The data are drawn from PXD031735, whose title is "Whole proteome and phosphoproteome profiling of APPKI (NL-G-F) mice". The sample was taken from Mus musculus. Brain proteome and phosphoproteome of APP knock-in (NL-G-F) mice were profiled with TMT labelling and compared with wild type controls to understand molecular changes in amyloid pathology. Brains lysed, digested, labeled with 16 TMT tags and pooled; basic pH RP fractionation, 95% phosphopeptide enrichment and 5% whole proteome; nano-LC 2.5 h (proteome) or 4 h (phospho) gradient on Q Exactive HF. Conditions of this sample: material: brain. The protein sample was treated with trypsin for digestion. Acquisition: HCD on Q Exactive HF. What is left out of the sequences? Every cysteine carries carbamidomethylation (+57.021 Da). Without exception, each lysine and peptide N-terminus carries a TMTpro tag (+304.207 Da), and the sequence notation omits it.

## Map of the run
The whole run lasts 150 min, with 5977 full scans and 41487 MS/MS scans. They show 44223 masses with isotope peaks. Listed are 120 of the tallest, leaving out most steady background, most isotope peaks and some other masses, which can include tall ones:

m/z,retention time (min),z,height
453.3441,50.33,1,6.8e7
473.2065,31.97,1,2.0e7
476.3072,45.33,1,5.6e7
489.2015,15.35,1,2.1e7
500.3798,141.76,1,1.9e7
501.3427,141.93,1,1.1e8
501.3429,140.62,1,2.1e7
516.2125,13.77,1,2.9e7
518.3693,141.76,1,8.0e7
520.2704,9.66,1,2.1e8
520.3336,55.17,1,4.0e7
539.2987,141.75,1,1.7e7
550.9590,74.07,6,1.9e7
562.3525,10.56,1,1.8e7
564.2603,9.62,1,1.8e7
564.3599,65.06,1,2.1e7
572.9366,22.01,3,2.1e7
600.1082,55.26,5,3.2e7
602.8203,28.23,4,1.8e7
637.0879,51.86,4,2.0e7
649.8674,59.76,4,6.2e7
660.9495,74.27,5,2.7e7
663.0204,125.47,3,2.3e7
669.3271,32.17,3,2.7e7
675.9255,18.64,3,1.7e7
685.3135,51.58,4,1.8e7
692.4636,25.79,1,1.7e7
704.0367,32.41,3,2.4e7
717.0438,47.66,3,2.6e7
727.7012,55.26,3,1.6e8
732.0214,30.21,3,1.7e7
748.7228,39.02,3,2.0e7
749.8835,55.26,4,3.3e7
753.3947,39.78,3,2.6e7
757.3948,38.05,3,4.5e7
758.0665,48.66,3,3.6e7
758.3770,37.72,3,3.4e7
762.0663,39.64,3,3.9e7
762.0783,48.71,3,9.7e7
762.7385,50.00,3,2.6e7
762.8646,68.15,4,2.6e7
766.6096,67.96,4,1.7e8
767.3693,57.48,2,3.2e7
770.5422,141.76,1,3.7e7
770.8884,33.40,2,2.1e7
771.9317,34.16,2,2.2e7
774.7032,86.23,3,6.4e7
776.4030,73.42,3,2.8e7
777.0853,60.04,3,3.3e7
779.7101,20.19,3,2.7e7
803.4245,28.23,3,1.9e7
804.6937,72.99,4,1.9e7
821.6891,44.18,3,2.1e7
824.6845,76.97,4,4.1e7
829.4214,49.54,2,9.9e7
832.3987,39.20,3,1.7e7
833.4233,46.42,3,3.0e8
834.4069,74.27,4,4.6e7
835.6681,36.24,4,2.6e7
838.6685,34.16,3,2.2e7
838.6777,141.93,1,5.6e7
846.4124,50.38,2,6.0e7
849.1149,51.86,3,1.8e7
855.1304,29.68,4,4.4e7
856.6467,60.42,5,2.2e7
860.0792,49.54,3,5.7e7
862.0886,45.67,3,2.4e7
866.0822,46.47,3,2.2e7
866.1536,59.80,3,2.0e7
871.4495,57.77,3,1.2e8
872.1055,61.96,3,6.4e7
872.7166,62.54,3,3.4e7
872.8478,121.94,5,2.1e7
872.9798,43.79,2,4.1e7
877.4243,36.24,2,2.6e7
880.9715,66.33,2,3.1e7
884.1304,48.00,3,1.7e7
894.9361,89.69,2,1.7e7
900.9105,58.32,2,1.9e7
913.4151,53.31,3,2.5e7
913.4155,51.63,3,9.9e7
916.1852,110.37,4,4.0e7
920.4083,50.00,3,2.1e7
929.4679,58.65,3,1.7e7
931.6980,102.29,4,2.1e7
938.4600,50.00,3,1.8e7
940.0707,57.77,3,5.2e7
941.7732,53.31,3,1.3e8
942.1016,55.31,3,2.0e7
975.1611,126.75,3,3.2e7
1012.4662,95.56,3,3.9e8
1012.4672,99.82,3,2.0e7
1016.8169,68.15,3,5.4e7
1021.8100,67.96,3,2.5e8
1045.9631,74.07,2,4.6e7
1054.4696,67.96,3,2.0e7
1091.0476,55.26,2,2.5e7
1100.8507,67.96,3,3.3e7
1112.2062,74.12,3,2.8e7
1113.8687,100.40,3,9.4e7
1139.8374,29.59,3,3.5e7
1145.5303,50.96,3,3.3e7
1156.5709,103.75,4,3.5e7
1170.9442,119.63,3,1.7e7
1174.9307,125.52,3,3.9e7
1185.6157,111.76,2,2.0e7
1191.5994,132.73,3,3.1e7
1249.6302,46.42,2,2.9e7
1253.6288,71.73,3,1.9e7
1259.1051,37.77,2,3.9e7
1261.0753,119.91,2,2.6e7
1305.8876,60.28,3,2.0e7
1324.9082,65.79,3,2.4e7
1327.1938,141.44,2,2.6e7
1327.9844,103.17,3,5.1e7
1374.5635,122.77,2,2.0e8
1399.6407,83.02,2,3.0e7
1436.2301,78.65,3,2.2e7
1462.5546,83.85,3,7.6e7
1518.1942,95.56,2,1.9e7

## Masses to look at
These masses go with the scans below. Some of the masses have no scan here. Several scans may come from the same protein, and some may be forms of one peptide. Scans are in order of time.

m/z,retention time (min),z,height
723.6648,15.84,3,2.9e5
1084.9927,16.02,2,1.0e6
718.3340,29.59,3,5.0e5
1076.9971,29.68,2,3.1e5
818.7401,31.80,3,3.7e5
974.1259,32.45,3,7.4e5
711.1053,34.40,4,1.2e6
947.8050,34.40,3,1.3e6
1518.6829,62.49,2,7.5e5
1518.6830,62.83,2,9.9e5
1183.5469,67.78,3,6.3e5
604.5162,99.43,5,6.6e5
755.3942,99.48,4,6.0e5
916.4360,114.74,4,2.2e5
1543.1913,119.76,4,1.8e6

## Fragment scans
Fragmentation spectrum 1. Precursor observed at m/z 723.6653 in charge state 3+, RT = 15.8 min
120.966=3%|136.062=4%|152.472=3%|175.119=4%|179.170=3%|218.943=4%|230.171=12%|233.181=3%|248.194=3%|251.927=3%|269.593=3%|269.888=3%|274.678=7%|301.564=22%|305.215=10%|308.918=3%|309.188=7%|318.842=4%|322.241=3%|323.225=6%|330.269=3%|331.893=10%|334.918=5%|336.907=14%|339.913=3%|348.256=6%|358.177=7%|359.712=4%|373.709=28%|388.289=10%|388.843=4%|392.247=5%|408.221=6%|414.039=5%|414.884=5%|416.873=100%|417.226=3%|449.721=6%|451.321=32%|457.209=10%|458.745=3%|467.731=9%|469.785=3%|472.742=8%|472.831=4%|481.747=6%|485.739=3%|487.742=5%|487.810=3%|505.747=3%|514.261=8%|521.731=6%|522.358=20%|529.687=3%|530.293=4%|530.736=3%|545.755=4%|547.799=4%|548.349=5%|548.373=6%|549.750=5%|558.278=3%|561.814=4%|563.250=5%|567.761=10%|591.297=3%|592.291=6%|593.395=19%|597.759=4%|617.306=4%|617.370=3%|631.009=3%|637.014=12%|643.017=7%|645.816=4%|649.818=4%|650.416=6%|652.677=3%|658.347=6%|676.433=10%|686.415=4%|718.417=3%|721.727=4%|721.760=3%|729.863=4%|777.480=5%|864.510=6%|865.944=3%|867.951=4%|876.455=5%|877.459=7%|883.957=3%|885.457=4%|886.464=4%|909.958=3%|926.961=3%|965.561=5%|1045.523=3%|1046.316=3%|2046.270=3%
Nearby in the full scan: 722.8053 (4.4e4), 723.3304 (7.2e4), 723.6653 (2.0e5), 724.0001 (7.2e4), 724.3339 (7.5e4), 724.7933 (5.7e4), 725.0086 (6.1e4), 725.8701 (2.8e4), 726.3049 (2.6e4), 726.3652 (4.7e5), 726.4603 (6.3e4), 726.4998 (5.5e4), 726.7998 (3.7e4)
Best candidate: SRS(+79.97)ESETS(+79.97)TM(+15.99)AAK (40%) / SRS(+79.97)ESET(+79.97)STM(+15.99)AAK (25%) / SRS(+79.97)ESETST(+79.97)M(+15.99)AAK (20%) / SRS(+79.97)ES(+79.97)ETSTM(+15.99)AAK (10%)
Positional isomers that this scan does not fully resolve.
Source protein: Protein ARK2N (Ark2n, Q8BH50)
Ion assignments, taking the likeliest candidate:
  274.678 b2²⁺
  305.215 cleaved tag
  309.188 b3-H3PO4²⁺
  358.177 b3²⁺
  373.709 b4-H3PO4²⁺
  392.247 b1
  417.226 b5-H3PO4²⁺
  451.321 y1
  457.209 b5-H2O²⁺
  481.747 b6-H3PO4²⁺
  521.731 b6-H2O²⁺
  522.358 y2
  530.736 b6²⁺
  548.349 b2
  593.395 y3
  617.370 b3-H3PO4
  676.433 y4-CH4SO
  777.480 y5-CH4SO
  1045.523 y7-CH4SO

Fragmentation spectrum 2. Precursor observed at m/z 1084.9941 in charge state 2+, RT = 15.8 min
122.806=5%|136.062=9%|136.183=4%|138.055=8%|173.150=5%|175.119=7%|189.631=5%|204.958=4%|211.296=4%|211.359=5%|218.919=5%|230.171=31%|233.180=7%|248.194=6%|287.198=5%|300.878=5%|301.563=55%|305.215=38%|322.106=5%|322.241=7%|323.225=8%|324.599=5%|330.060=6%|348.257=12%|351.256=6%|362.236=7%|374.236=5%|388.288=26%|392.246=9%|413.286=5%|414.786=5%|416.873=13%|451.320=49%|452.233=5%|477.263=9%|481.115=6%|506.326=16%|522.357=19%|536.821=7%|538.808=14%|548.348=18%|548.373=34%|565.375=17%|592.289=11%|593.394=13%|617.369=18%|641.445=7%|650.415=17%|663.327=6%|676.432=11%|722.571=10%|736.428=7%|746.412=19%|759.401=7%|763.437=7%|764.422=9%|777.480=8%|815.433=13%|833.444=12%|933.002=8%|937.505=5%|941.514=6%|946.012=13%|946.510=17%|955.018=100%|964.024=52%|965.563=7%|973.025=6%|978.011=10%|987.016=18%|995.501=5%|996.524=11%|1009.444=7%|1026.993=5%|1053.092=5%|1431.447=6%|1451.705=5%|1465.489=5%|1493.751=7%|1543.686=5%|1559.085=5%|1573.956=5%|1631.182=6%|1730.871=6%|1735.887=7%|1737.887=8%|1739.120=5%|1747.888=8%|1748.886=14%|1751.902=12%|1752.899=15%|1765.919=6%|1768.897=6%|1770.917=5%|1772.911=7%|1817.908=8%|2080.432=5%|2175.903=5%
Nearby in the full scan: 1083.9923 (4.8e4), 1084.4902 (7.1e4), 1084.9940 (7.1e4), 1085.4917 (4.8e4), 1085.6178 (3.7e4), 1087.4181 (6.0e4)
Best candidate: SRSES(+79.97)ETS(+79.97)TM(+15.99)AAK (25%) / SRSES(+79.97)ET(+79.97)STM(+15.99)AAK (20%) / SRSES(+79.97)ETST(+79.97)M(+15.99)AAK (15%) / SRSESET(+79.97)S(+79.97)TM(+15.99)AAK (10%)
Positional isomers that this scan does not fully resolve.
Source protein: Protein ARK2N (Ark2n, Q8BH50), if the peptide is right
Ion assignments, taking the likeliest candidate:
  305.215 cleaved tag
  392.246 b1
  451.320 y1
  522.357 y2
  548.348 b2
  593.394 y3
  617.369 b3-H2O
  676.432 y4-CH4SO
  736.428 a4
  746.412 b4-H2O
  764.422 b4
  777.480 y5-CH4SO
  833.444 b5-H3PO4

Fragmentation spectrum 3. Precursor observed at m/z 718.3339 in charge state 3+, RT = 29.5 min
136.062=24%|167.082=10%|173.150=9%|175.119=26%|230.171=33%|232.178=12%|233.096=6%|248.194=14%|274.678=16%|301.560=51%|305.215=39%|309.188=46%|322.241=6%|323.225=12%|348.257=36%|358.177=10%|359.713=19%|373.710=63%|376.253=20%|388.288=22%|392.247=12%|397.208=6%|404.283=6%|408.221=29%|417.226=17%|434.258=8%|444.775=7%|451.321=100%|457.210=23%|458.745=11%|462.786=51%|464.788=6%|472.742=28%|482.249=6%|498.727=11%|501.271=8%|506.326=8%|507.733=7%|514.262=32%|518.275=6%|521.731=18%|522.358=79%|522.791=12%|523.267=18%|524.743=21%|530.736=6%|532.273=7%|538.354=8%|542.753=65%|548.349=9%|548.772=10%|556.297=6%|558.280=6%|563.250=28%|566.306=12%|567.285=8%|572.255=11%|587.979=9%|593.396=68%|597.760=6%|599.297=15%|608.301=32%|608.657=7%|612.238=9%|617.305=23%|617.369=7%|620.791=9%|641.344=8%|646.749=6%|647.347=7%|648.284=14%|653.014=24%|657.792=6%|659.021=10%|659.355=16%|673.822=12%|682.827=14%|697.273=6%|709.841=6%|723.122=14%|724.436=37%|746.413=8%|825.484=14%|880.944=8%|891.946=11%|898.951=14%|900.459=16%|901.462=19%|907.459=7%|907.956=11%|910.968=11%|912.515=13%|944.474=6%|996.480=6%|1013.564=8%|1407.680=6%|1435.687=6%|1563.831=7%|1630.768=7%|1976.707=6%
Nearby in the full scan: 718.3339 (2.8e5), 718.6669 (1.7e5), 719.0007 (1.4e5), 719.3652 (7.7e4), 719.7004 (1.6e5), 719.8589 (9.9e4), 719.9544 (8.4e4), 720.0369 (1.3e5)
Best candidate: SRS(+79.97)ES(+79.97)ETSTMAAK (98%)
Source protein: Protein ARK2N (Ark2n, Q8BH50)
Ion assignments:
  274.678 b2²⁺
  305.215 cleaved tag
  309.188 b3-H3PO4²⁺
  358.177 b3²⁺
  373.710 b4-H3PO4²⁺
  392.247 b1
  451.321 y1
  457.210 b5-H3PO4²⁺
  521.731 b6-H3PO4²⁺
  522.358 y2
  548.349 b2
  572.255 b7-H3PO4²⁺
  593.396 y3
  612.238 b7-H2O²⁺
  617.369 b3-H3PO4
  724.436 y4
  746.413 b4-H3PO4
  825.484 y5
  912.515 y6
  1013.564 y7

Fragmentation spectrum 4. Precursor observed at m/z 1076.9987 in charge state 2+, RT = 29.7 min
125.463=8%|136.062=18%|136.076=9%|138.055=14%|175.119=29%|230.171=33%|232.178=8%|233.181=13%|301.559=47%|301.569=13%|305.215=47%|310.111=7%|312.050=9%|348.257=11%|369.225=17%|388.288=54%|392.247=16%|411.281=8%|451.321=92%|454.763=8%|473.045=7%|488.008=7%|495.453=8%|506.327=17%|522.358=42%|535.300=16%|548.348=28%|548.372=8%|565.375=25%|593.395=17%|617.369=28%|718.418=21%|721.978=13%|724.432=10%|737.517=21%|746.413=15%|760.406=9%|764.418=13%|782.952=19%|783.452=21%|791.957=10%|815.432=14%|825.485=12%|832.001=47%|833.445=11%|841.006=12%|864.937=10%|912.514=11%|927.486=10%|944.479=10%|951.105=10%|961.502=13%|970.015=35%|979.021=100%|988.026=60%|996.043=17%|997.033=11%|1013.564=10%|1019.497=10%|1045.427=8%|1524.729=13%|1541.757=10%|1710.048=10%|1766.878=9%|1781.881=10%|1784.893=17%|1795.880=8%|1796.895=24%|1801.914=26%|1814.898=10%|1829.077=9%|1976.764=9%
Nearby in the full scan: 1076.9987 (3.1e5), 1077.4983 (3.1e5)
Best candidate: SRSES(+79.97)ET(+79.97)STMAAK (45%) / SRS(+79.97)ES(+79.97)ETSTMAAK (30%) / SRS(+79.97)ESET(+79.97)STMAAK (15%)
Positional isomers that this scan does not fully resolve.
Source protein: Protein ARK2N (Ark2n, Q8BH50)
Ion assignments, taking the likeliest candidate:
  305.215 cleaved tag
  392.247 b1
  451.321 y1
  522.358 y2
  548.348 b2
  593.395 y3
  617.369 b3-H2O
  724.432 y4
  746.413 b4-H2O
  764.418 b4
  825.485 y5
  833.445 b5-H3PO4
  912.514 y6

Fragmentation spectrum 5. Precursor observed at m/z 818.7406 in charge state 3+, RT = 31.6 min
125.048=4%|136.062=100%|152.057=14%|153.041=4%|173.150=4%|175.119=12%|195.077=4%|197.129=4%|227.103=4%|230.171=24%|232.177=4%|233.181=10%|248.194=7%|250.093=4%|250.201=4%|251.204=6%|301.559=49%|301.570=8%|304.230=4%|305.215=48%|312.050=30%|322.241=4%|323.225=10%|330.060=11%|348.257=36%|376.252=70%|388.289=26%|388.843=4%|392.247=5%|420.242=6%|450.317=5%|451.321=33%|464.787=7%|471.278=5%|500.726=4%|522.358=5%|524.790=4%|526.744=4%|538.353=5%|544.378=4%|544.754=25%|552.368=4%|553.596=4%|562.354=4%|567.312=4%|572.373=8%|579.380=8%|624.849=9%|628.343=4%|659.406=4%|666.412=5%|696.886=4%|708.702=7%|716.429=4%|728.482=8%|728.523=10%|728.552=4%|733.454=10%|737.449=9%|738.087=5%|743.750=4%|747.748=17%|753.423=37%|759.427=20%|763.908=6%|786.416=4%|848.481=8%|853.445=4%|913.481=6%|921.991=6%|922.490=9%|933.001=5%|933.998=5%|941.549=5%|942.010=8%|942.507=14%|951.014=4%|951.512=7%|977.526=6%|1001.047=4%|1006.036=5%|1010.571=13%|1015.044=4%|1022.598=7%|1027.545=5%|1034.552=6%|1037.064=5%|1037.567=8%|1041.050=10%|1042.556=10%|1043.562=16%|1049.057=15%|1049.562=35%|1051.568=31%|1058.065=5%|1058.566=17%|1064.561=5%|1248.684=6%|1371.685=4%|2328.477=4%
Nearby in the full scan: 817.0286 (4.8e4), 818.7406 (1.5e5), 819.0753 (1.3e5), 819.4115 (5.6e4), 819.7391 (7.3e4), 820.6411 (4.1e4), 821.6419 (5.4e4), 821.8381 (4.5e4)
Best candidate: APVSGS(+79.97)RS(+79.97)PEREASGAK (98%)
Source protein: NF-kappa-B-activating protein (Nkap, Q9D0F4)
Ion assignments:
  305.215 cleaved tag
  348.257 a1
  376.252 b1
  451.321 y1
  471.278 b7-H3PO4²⁺
  522.358 y2
  544.378 a3
  562.354 y3-NH3
  567.312 y8-H2O²⁺
  572.373 b3
  579.380 y3
  624.849 y9²⁺
  659.406 b4
  666.412 y4
  716.429 b5
  737.449 y5
  848.481 y6-H2O
  941.549 b7-H3PO4
  1022.598 y7
  1248.684 y9

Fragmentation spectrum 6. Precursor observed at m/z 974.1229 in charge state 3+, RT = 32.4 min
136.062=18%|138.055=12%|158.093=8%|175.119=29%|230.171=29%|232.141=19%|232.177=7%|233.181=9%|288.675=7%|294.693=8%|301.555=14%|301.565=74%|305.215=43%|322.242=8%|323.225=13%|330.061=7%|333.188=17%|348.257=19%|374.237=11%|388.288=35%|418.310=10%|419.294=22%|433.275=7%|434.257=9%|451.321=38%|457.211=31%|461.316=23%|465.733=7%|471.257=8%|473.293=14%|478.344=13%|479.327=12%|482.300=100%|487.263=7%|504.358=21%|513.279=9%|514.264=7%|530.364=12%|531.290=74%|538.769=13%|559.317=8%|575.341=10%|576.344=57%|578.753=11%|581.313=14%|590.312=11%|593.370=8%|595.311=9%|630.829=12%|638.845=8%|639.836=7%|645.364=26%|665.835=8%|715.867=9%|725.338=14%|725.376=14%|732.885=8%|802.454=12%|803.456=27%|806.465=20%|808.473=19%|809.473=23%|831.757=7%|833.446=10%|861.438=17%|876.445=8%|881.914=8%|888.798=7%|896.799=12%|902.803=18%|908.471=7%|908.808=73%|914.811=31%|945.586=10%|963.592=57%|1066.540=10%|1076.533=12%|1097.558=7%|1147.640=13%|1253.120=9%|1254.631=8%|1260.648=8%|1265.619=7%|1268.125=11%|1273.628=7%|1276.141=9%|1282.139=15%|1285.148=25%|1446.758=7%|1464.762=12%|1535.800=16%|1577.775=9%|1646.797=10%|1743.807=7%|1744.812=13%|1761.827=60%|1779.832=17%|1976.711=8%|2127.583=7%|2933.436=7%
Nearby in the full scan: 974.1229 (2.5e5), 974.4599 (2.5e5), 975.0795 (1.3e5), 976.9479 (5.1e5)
Best candidate: RDS(+79.97)SESQLASTES(+79.97)DKPTTGR (65%) / RDSS(+79.97)ESQLASTES(+79.97)DKPTTGR (25%) / RDSSES(+79.97)QLASTES(+79.97)DKPTTGR (5%)
Positional isomers that this scan does not fully resolve.
Source protein: Protein ARK2N (Ark2n, Q8BH50)
Ion assignments, taking the likeliest candidate:
  158.093 y1-NH3
  175.119 y1
  232.141 y2
  288.675 b2²⁺
  305.215 cleaved tag
  333.188 y3
  461.316 b1
  473.293 y6-H2O²⁺
  482.300 y6²⁺
  513.279 y5-H2O
  514.264 y5-NH3
  531.290 y5
  538.769 b7-H3PO4²⁺
  559.317 b2-NH3
  576.344 b2
  578.753 b7-H2O²⁺
  595.311 b8-H3PO4²⁺
  630.829 b9-H3PO4²⁺
  638.845 y9-H3PO4²⁺
  645.364 b3-H3PO4
  725.338 b3-H2O
  732.885 y11-H3PO4²⁺
  861.438 b5-H3PO4
  945.586 y6-H2O
  963.592 y6
  1076.533 b7-H3PO4
  1147.640 y8-H3PO4
  1260.648 b9-H3PO4
  1464.762 y11-H3PO4
  1535.800 y12-H3PO4
  1577.775 b12-H3PO4

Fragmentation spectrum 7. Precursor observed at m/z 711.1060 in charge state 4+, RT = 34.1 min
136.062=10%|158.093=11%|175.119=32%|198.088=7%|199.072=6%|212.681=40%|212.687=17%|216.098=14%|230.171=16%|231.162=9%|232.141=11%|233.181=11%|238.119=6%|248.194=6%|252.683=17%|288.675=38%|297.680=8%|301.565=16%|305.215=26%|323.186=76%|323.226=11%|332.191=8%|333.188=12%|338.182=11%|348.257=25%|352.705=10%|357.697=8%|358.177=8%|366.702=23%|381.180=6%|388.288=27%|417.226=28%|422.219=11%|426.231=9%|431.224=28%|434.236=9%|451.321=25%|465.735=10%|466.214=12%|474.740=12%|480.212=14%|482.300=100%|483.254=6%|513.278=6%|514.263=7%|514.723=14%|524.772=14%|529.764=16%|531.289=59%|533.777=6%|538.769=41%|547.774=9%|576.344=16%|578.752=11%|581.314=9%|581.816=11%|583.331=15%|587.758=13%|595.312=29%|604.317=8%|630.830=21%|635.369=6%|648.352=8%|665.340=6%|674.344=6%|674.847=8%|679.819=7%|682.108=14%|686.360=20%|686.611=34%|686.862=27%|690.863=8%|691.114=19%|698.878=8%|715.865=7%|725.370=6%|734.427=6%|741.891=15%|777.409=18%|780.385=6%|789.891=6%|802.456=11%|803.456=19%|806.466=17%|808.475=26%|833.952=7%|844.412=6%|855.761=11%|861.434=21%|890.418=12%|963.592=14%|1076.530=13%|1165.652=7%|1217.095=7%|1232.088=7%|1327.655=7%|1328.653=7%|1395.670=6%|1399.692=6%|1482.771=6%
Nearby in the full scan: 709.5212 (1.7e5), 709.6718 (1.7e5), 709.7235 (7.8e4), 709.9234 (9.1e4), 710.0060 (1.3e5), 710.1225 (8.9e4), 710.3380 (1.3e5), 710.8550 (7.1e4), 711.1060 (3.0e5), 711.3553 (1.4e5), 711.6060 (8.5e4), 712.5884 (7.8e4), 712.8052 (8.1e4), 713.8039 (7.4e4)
Best candidate: RDS(+79.97)SESQLASTESDKPTTGR isolated at M+1 (65%) / RDSS(+79.97)ESQLASTESDKPTTGR isolated at M+1 (30%)
Positional isomers that this scan does not fully resolve.
Source protein: Protein ARK2N (Ark2n, Q8BH50)
Ion assignments, taking the likeliest candidate:
  158.093 y1-NH3
  175.119 y1
  198.088 internal SQ-H2O
  216.098 internal SQ
  231.162 b1²⁺
  232.141 y2
  288.675 b2²⁺
  305.215 cleaved tag
  323.186 b3-H3PO4²⁺
  333.188 y3
  366.702 b4-H3PO4²⁺
  431.224 b5-H3PO4²⁺
  434.236 y4
  474.740 b6-H3PO4²⁺
  480.212 b5²⁺
  482.300 y6²⁺
  513.278 y5-H2O
  514.263 y5-NH3
  514.723 b6-H2O²⁺
  531.289 y5
  538.769 b7-H3PO4²⁺
  576.344 b2
  578.752 b7-H2O²⁺
  583.331 y8²⁺
  587.758 b7²⁺
  595.312 b8-H3PO4²⁺
  630.830 b9-H3PO4²⁺
  635.369 internal SDK
  674.344 b10-H3PO4²⁺
  674.847 b10-H3PO4²⁺ 13C
  679.819 b9²⁺
  686.360 parent-H3PO4⁴⁺
  686.611 parent-H3PO4⁴⁺ 13C
  686.862 parent-H3PO4⁴⁺ 13C2
  741.891 y11²⁺
  777.409 y12²⁺
  833.952 y13²⁺
  861.434 b5-H3PO4
  890.418 b14-H3PO4²⁺
  963.592 y6
  1076.530 b7-H3PO4
  1165.652 y8
  1482.771 y11

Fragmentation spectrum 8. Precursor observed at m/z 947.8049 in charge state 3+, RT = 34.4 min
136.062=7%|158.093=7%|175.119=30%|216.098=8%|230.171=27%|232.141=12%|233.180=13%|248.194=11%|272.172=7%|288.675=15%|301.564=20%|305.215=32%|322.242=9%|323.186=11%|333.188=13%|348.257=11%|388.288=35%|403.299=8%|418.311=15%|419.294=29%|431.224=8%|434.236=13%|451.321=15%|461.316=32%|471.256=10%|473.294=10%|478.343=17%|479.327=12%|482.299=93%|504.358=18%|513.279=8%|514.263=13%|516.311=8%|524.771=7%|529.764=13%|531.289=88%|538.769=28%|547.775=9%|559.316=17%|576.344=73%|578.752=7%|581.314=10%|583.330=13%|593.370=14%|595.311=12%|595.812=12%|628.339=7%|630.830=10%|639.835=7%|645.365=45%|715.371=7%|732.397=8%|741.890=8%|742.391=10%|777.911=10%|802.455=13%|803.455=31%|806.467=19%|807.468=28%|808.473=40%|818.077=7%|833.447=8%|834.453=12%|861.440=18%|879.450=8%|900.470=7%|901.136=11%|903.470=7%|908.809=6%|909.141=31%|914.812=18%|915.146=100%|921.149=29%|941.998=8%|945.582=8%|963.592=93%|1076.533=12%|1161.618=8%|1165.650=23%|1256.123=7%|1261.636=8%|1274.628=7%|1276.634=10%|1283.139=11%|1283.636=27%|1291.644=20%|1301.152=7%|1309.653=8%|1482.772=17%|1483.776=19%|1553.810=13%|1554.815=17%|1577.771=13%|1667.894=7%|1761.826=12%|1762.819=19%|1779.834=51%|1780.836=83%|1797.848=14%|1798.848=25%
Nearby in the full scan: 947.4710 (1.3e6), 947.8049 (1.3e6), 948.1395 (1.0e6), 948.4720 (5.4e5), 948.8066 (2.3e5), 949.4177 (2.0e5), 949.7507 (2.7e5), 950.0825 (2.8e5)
Best candidate: RDS(+79.97)SESQLASTESDKPTTGR isolated at M+1 (90%) / RDSS(+79.97)ESQLASTESDKPTTGR isolated at M+1 (5%)
Positional isomers that this scan does not fully resolve.
Source protein: Protein ARK2N (Ark2n, Q8BH50)
Ion assignments, taking the likeliest candidate:
  158.093 y1-NH3
  175.119 y1
  216.098 internal SQ
  232.141 y2
  288.675 b2²⁺
  305.215 cleaved tag
  323.186 b3-H3PO4²⁺
  333.188 y3
  431.224 b5-H3PO4²⁺
  434.236 y4
  461.316 b1
  473.294 y6-H2O²⁺
  482.299 y6²⁺
  513.279 y5-H2O
  514.263 y5-NH3
  531.289 y5
  538.769 b7-H3PO4²⁺
  559.316 b2-NH3
  576.344 b2
  578.752 b7-H2O²⁺
  583.330 y8²⁺
  595.311 b8-H3PO4²⁺
  595.812 b8-H3PO4²⁺ 13C
  630.830 b9-H3PO4²⁺
  645.365 b3-H3PO4
  732.397 b4-H3PO4
  741.890 y11²⁺
  742.391 y11²⁺ 13C
  861.440 b5-H3PO4
  914.812 parent-H3PO4³⁺
  915.146 parent-H3PO4³⁺ 13C
  945.582 y6-H2O
  963.592 y6
  1076.533 b7-H3PO4
  1165.650 y8
  1482.772 y11
  1483.776 y11 13C
  1553.810 y12
  1554.815 y12 13C
  1577.771 b12-H3PO4
  1779.834 b14-H3PO4
  1780.836 b14-H3PO4 13C

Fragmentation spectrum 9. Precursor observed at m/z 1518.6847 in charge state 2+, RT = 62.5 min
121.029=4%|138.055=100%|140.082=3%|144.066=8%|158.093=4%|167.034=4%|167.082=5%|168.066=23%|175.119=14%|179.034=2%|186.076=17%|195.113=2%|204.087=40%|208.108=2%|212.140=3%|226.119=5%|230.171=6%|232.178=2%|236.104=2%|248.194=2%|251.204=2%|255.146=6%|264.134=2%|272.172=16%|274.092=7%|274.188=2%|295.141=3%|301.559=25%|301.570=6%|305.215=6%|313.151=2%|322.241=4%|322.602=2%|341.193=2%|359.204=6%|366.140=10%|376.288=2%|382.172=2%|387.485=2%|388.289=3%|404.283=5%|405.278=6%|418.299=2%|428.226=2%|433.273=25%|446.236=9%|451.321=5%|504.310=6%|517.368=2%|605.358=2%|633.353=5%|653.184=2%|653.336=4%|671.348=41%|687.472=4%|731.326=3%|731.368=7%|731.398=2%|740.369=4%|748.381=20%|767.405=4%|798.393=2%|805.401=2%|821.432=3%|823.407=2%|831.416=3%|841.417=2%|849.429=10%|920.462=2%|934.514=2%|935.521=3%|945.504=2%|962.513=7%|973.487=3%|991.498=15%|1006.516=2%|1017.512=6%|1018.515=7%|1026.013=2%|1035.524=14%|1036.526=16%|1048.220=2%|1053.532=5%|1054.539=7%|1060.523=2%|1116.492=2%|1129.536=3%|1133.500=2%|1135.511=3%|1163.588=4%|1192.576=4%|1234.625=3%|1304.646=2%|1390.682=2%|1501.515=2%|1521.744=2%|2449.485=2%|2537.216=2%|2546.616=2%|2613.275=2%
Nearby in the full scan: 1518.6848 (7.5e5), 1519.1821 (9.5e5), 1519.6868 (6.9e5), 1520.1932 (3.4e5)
Best candidate: QAEDTISNASSQLSS(+79.97)PPTS(+79.97)PQSSPR (50%) / QAEDTISNASS(+79.97)QLSSPPTS(+79.97)PQSSPR (25%) / QAEDTISNAS(+79.97)SQLSSPPTS(+79.97)PQSSPR (10%) / QAEDTISNASSQLS(+79.97)SPPTS(+79.97)PQSSPR (10%)
Positional isomers that this scan does not fully resolve.
Source protein: Rap guanine nucleotide exchange factor 2 (Rapgef2, Q8CHG7)
Ion assignments, taking the likeliest candidate:
  158.093 y1-NH3
  175.119 y1
  255.146 y2-NH3
  272.172 y2
  295.141 internal PQS-H2O
  305.215 cleaved tag
  313.151 internal PQS
  341.193 y3-H2O
  359.204 y3
  405.278 a1
  428.226 y4-H2O
  433.273 b1
  446.236 y4
  504.310 b2
  605.358 a3
  633.353 b3
  653.336 y6-H2O
  671.348 y6
  740.369 y7-H3PO4
  748.381 b4
  821.432 a5
  831.416 b5-H2O
  841.417 y8-H3PO4
  849.429 b5
  934.514 a6
  962.513 b6
  1035.524 y10-H3PO4
  1036.526 y10-H3PO4 13C
  1133.500 y10
  1163.588 b8
  1234.625 b9
  1390.682 b11-H2O

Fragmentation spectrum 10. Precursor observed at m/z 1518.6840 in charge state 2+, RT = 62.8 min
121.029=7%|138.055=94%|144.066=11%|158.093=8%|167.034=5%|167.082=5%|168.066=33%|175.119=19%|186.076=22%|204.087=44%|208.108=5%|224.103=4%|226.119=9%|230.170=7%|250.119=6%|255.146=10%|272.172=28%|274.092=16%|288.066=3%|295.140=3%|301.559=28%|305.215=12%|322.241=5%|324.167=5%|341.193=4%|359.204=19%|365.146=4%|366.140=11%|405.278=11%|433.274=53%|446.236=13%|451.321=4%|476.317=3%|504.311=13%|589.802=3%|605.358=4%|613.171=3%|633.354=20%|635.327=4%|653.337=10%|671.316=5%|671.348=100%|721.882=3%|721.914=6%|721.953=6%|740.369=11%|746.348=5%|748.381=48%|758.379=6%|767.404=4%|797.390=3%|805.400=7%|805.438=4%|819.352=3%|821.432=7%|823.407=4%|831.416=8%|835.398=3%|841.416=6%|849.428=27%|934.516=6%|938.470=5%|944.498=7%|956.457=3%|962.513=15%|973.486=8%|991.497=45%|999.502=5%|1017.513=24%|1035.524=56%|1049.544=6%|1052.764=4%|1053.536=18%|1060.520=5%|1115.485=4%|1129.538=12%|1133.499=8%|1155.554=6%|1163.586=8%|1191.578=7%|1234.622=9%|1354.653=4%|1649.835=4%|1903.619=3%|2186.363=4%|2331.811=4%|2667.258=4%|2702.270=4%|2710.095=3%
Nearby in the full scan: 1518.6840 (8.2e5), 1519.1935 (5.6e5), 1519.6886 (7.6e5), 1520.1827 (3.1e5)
Best candidate: QAEDTISNASSQLSS(+79.97)PPTS(+79.97)PQSSPR (70%) / QAEDTISNASSQLSS(+79.97)PPT(+79.97)SPQSSPR (20%)
Positional isomers that this scan does not fully resolve.
Source protein: Rap guanine nucleotide exchange factor 2 (Rapgef2, Q8CHG7)
Ion assignments, taking the likeliest candidate:
  158.093 y1-NH3
  175.119 y1
  226.119 internal PQ
  255.146 y2-NH3
  272.172 y2
  305.215 cleaved tag
  341.193 y3-H2O
  359.204 y3
  405.278 a1
  433.274 b1
  446.236 y4
  476.317 a2
  504.311 b2
  605.358 a3
  633.354 b3
  653.337 y6-H2O
  671.348 y6
  740.369 y7-H3PO4
  748.381 b4
  821.432 a5
  831.416 b5-H2O
  841.416 y8-H3PO4
  849.428 b5
  934.516 a6
  938.470 y9-H3PO4
  944.498 b6-H2O
  962.513 b6
  1035.524 y10-H3PO4
  1049.544 b7
  1115.485 y10-H2O
  1133.499 y10
  1163.586 b8
  1234.622 b9
  1649.835 b13

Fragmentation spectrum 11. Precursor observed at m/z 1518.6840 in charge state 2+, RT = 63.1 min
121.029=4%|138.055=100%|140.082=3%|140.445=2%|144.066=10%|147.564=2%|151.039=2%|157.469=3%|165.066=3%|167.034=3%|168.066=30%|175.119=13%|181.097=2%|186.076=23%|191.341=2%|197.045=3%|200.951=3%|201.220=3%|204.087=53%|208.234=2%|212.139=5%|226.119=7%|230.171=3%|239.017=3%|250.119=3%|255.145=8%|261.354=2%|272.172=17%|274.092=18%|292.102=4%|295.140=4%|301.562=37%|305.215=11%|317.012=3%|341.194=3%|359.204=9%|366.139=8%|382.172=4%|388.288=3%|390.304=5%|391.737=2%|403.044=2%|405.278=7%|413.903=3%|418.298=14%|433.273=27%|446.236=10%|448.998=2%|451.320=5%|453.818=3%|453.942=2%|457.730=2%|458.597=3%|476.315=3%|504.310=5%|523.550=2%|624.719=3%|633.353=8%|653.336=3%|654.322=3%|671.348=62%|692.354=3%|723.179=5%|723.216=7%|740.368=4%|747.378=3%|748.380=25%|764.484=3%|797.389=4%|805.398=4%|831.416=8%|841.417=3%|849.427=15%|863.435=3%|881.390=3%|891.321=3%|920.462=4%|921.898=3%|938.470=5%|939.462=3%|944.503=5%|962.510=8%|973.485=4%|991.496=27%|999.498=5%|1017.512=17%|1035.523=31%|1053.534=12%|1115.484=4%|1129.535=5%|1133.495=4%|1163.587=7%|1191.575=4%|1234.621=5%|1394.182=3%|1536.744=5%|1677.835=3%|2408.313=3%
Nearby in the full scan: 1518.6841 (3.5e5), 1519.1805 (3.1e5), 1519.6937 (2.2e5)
Best candidate: QAEDTISNASSQLSS(+79.97)PPTS(+79.97)PQSSPR (85%) / QAEDTISNASSQLS(+79.97)SPPTS(+79.97)PQSSPR (10%)
Positional isomers that this scan does not fully resolve.
Source protein: Rap guanine nucleotide exchange factor 2 (Rapgef2, Q8CHG7)
Ion assignments, taking the likeliest candidate:
  175.119 y1
  255.145 y2-NH3
  272.172 y2
  305.215 cleaved tag
  341.194 y3-H2O
  359.204 y3
  405.278 a1
  433.273 b1
  446.236 y4
  476.315 a2
  504.310 b2
  633.353 b3
  653.336 y6-H2O
  654.322 y6-NH3
  671.348 y6
  740.368 y7-H3PO4
  748.380 b4
  831.416 b5-H2O
  841.417 y8-H3PO4
  849.427 b5
  938.470 y9-H3PO4
  944.503 b6-H2O
  962.510 b6
  1035.523 y10-H3PO4
  1115.484 y10-H2O
  1133.495 y10
  1163.587 b8
  1234.621 b9
  1536.744 b12

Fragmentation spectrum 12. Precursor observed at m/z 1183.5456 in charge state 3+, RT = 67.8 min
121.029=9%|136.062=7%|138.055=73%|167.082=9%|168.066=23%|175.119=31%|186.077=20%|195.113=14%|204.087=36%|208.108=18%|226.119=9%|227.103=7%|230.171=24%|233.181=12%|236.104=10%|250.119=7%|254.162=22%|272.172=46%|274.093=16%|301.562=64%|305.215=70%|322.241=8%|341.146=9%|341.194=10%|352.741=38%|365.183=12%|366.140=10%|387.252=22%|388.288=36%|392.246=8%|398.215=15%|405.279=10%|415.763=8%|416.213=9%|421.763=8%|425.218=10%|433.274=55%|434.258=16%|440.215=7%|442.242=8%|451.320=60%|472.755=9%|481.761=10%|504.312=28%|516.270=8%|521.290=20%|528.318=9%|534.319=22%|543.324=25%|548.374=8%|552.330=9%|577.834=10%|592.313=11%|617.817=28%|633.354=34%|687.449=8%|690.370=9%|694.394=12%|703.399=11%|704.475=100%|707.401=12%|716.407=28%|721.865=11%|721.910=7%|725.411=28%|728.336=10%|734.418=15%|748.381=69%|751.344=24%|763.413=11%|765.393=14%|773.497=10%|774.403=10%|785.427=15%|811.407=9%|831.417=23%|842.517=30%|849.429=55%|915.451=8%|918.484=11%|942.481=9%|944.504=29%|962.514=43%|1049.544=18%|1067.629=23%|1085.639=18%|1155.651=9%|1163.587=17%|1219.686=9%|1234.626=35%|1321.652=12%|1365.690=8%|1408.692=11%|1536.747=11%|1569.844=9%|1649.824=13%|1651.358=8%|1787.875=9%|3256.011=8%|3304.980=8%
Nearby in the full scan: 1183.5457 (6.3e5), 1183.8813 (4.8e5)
Compared with scan 11, the neutral mass is about 512.26 Da heavier. Shared peaks include that scan's b2, b3, b4, b5, b6, b8, b9 and b12.
Best candidate: QAEDTISNASSQLSS(+79.97)PPTS(+79.97)PQSS(+79.97)PRK (65%) / QAEDTISNASSQLS(+79.97)S(+79.97)PPTSPQSS(+79.97)PRK (15%) / QAEDTISNASSQLS(+79.97)SPPTS(+79.97)PQSS(+79.97)PRK (10%) / QAEDTISNASSQLSS(+79.97)PPT(+79.97)SPQSS(+79.97)PRK (5%)
Positional isomers that this scan does not fully resolve.
Source protein: Rap guanine nucleotide exchange factor 2 (Rapgef2, Q8CHG7)
Ion assignments, taking the likeliest candidate:
  305.215 cleaved tag
  352.741 y3²⁺
  387.252 y4-H3PO4²⁺
  405.279 a1
  416.213 internal TISN
  433.274 b1
  451.320 y1
  504.312 b2
  543.324 y7-H3PO4²⁺
  592.313 y7²⁺
  633.354 b3
  687.449 y3-NH3
  704.475 y3
  748.381 b4
  773.497 y4-H3PO4
  774.403 y11-H3PO4²⁺
  831.417 b5-H2O
  849.429 b5
  944.504 b6-H2O
  962.514 b6
  1049.544 b7
  1085.639 y7-H3PO4
  1163.587 b8
  1234.626 b9
  1321.652 b10
  1408.692 b11
  1536.747 b12
  1649.824 b13

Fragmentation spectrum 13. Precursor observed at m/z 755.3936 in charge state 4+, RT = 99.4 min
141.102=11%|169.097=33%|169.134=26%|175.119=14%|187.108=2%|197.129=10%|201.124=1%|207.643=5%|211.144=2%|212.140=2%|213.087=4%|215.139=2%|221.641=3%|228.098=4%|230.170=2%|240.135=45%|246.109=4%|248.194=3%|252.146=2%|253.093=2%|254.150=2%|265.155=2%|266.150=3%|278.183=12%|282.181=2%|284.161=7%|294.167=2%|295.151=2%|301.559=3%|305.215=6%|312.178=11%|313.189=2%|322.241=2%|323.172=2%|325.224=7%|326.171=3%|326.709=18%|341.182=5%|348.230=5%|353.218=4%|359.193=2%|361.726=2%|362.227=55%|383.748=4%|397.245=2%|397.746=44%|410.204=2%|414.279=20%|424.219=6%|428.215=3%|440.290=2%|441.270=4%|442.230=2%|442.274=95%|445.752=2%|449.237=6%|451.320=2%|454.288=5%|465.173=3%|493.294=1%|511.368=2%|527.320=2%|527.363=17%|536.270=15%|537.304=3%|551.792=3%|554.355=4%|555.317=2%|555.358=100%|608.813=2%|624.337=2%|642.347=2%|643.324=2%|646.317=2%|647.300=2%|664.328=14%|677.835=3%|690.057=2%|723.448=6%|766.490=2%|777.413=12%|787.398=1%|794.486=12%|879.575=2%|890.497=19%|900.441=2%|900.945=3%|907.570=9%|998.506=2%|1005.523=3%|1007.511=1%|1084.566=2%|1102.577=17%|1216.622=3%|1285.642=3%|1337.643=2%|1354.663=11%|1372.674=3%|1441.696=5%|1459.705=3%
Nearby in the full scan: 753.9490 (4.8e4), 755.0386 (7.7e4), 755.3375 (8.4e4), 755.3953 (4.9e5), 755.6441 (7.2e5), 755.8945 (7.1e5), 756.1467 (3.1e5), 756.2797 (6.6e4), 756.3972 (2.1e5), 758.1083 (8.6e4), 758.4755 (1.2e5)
Best candidate: HIPAALPVSGTLSSS(+79.97)NPDLLQSHHR (95%)
Source protein: Rap guanine nucleotide exchange factor 2 (Rapgef2, Q8CHG7)
Ion assignments:
  141.102 internal PA-CO
  169.097 internal PA
  169.134 internal PV-CO
  175.119 y1
  187.108 internal VS
  197.129 internal PV
  201.124 internal LS
  211.144 internal IP
  213.087 internal PD
  215.139 internal TL
  221.641 b1²⁺
  228.098 internal SGT-H2O
  240.135 internal PAA
  246.109 internal SGT
  266.150 internal PVS-H2O
  278.183 b2²⁺
  282.181 internal IPA
  284.161 internal PVS
  294.167 y2-H2O
  295.151 y2-NH3
  305.215 cleaved tag
  312.178 y2
  326.171 internal PDL
  326.709 b3²⁺
  341.182 internal PVSG
  353.218 b4-H2O²⁺
  359.193 internal SGTL
  362.227 b4²⁺
  397.245 internal LPVS
  397.746 b5²⁺
  414.279 a1
  442.230 internal PVSGT
  442.274 b1
  445.752 y7²⁺
  449.237 y3
  454.288 b6²⁺
  527.363 a2
  536.270 y4
  551.792 y9²⁺
  555.317 internal PVSGTL
  555.358 b2
  608.813 y10²⁺
  643.324 y11-H3PO4²⁺
  646.317 y5-H2O
  647.300 y5-NH3
  664.328 y5
  723.448 b4
  766.490 a5
  777.413 y6
  794.486 b5
  879.575 a6
  890.497 y7
  907.570 b6
  1005.523 y8
  1084.566 y9-H2O
  1102.577 y9
  1216.622 y10
  1372.674 y12-H3PO4
  1459.705 y13-H3PO4

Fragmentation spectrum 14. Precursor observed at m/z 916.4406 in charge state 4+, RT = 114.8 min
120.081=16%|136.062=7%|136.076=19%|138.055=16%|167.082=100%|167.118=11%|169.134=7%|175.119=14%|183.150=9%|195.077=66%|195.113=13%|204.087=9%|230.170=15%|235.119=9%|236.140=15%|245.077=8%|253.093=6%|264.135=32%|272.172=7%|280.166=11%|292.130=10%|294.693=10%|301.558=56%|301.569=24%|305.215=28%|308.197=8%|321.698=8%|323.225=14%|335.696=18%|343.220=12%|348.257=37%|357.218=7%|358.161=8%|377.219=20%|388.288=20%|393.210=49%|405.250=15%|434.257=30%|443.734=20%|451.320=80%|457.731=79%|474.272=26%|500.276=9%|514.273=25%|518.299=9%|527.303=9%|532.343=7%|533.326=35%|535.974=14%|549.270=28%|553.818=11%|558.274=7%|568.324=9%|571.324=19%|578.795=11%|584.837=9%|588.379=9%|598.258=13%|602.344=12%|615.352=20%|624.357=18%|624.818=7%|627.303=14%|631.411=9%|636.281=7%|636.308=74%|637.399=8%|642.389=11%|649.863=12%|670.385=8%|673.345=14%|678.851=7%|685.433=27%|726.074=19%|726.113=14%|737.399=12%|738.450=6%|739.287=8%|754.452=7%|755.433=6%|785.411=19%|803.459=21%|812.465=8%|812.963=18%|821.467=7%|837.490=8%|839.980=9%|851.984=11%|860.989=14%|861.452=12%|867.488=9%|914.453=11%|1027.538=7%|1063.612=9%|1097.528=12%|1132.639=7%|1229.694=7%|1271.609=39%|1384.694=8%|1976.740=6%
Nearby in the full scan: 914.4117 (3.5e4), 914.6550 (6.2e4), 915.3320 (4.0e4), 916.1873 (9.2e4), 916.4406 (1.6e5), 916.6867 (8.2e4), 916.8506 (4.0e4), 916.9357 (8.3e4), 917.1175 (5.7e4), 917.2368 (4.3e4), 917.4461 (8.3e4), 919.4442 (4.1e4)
Best candidate: unassigned

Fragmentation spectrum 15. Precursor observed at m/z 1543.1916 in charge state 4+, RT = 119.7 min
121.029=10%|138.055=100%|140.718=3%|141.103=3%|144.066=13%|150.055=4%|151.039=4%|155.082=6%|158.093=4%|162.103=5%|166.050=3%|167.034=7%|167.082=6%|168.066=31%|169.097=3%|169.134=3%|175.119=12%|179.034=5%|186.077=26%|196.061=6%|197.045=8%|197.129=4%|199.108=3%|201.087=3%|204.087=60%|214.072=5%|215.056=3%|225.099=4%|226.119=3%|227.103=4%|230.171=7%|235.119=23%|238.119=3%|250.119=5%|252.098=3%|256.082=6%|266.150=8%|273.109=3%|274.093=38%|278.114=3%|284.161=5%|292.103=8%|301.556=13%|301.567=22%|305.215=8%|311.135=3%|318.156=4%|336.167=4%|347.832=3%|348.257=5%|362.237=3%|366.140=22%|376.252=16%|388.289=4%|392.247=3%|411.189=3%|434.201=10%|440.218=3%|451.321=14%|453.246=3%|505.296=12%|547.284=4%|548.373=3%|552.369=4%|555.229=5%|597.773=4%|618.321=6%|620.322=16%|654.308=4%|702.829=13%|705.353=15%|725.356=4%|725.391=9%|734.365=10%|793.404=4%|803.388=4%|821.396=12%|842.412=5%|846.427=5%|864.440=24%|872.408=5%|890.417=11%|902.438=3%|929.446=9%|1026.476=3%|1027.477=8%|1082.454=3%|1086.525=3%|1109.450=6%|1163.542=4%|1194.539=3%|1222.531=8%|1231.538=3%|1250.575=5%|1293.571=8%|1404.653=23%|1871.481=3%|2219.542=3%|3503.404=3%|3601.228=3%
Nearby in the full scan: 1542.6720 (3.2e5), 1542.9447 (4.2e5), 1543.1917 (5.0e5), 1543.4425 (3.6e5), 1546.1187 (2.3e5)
Best candidate: unassigned

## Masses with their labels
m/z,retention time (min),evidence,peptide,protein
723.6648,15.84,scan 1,SRS(+79.97)ESETS(+79.97)TM(+15.99)AAK (site uncertain),Ark2n
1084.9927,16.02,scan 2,SRSES(+79.97)ETS(+79.97)TM(+15.99)AAK (only a guess),"Ark2n, if the peptide is right"
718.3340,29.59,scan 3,SRS(+79.97)ES(+79.97)ETSTMAAK,Ark2n
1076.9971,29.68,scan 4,SRSES(+79.97)ET(+79.97)STMAAK (site uncertain),Ark2n
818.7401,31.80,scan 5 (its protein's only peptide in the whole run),APVSGS(+79.97)RS(+79.97)PEREASGAK,Nkap (rests on one peptide)
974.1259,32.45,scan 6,RDS(+79.97)SESQLASTES(+79.97)DKPTTGR (site uncertain),Ark2n
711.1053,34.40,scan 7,RDS(+79.97)SESQLASTESDKPTTGR isolated at M+1 (site uncertain),Ark2n
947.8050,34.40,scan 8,RDS(+79.97)SESQLASTESDKPTTGR isolated at M+1 (site uncertain),Ark2n
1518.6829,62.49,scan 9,QAEDTISNASSQLSS(+79.97)PPTS(+79.97)PQSSPR (site uncertain),Rapgef2
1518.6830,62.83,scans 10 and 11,QAEDTISNASSQLSS(+79.97)PPTS(+79.97)PQSSPR (site uncertain),Rapgef2
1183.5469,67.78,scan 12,QAEDTISNASSQLSS(+79.97)PPTS(+79.97)PQSS(+79.97)PRK (site uncertain),Rapgef2
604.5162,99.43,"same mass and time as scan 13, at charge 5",HIPAALPVSGTLSSS(+79.97)NPDLLQSHHR,Rapgef2
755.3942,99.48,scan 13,HIPAALPVSGTLSSS(+79.97)NPDLLQSHHR,Rapgef2
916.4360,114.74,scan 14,unlabelled,-
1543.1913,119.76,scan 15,unlabelled,-

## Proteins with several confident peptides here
- Scans 1, 3, 4, 6, 7 and 8: 2 peptides of Protein ARK2N (Ark2n, Q8BH50). These scans cover residues 64-83 and 143-155 of its 245 residues. Scan 2 may belong here too.
- Scans 9, 10, 11, 12 and 13: 3 peptides of Rap guanine nucleotide exchange factor 2 (Rapgef2, Q8CHG7). These scans cover residues 571-595 and 1101-1126 of its 1496 residues.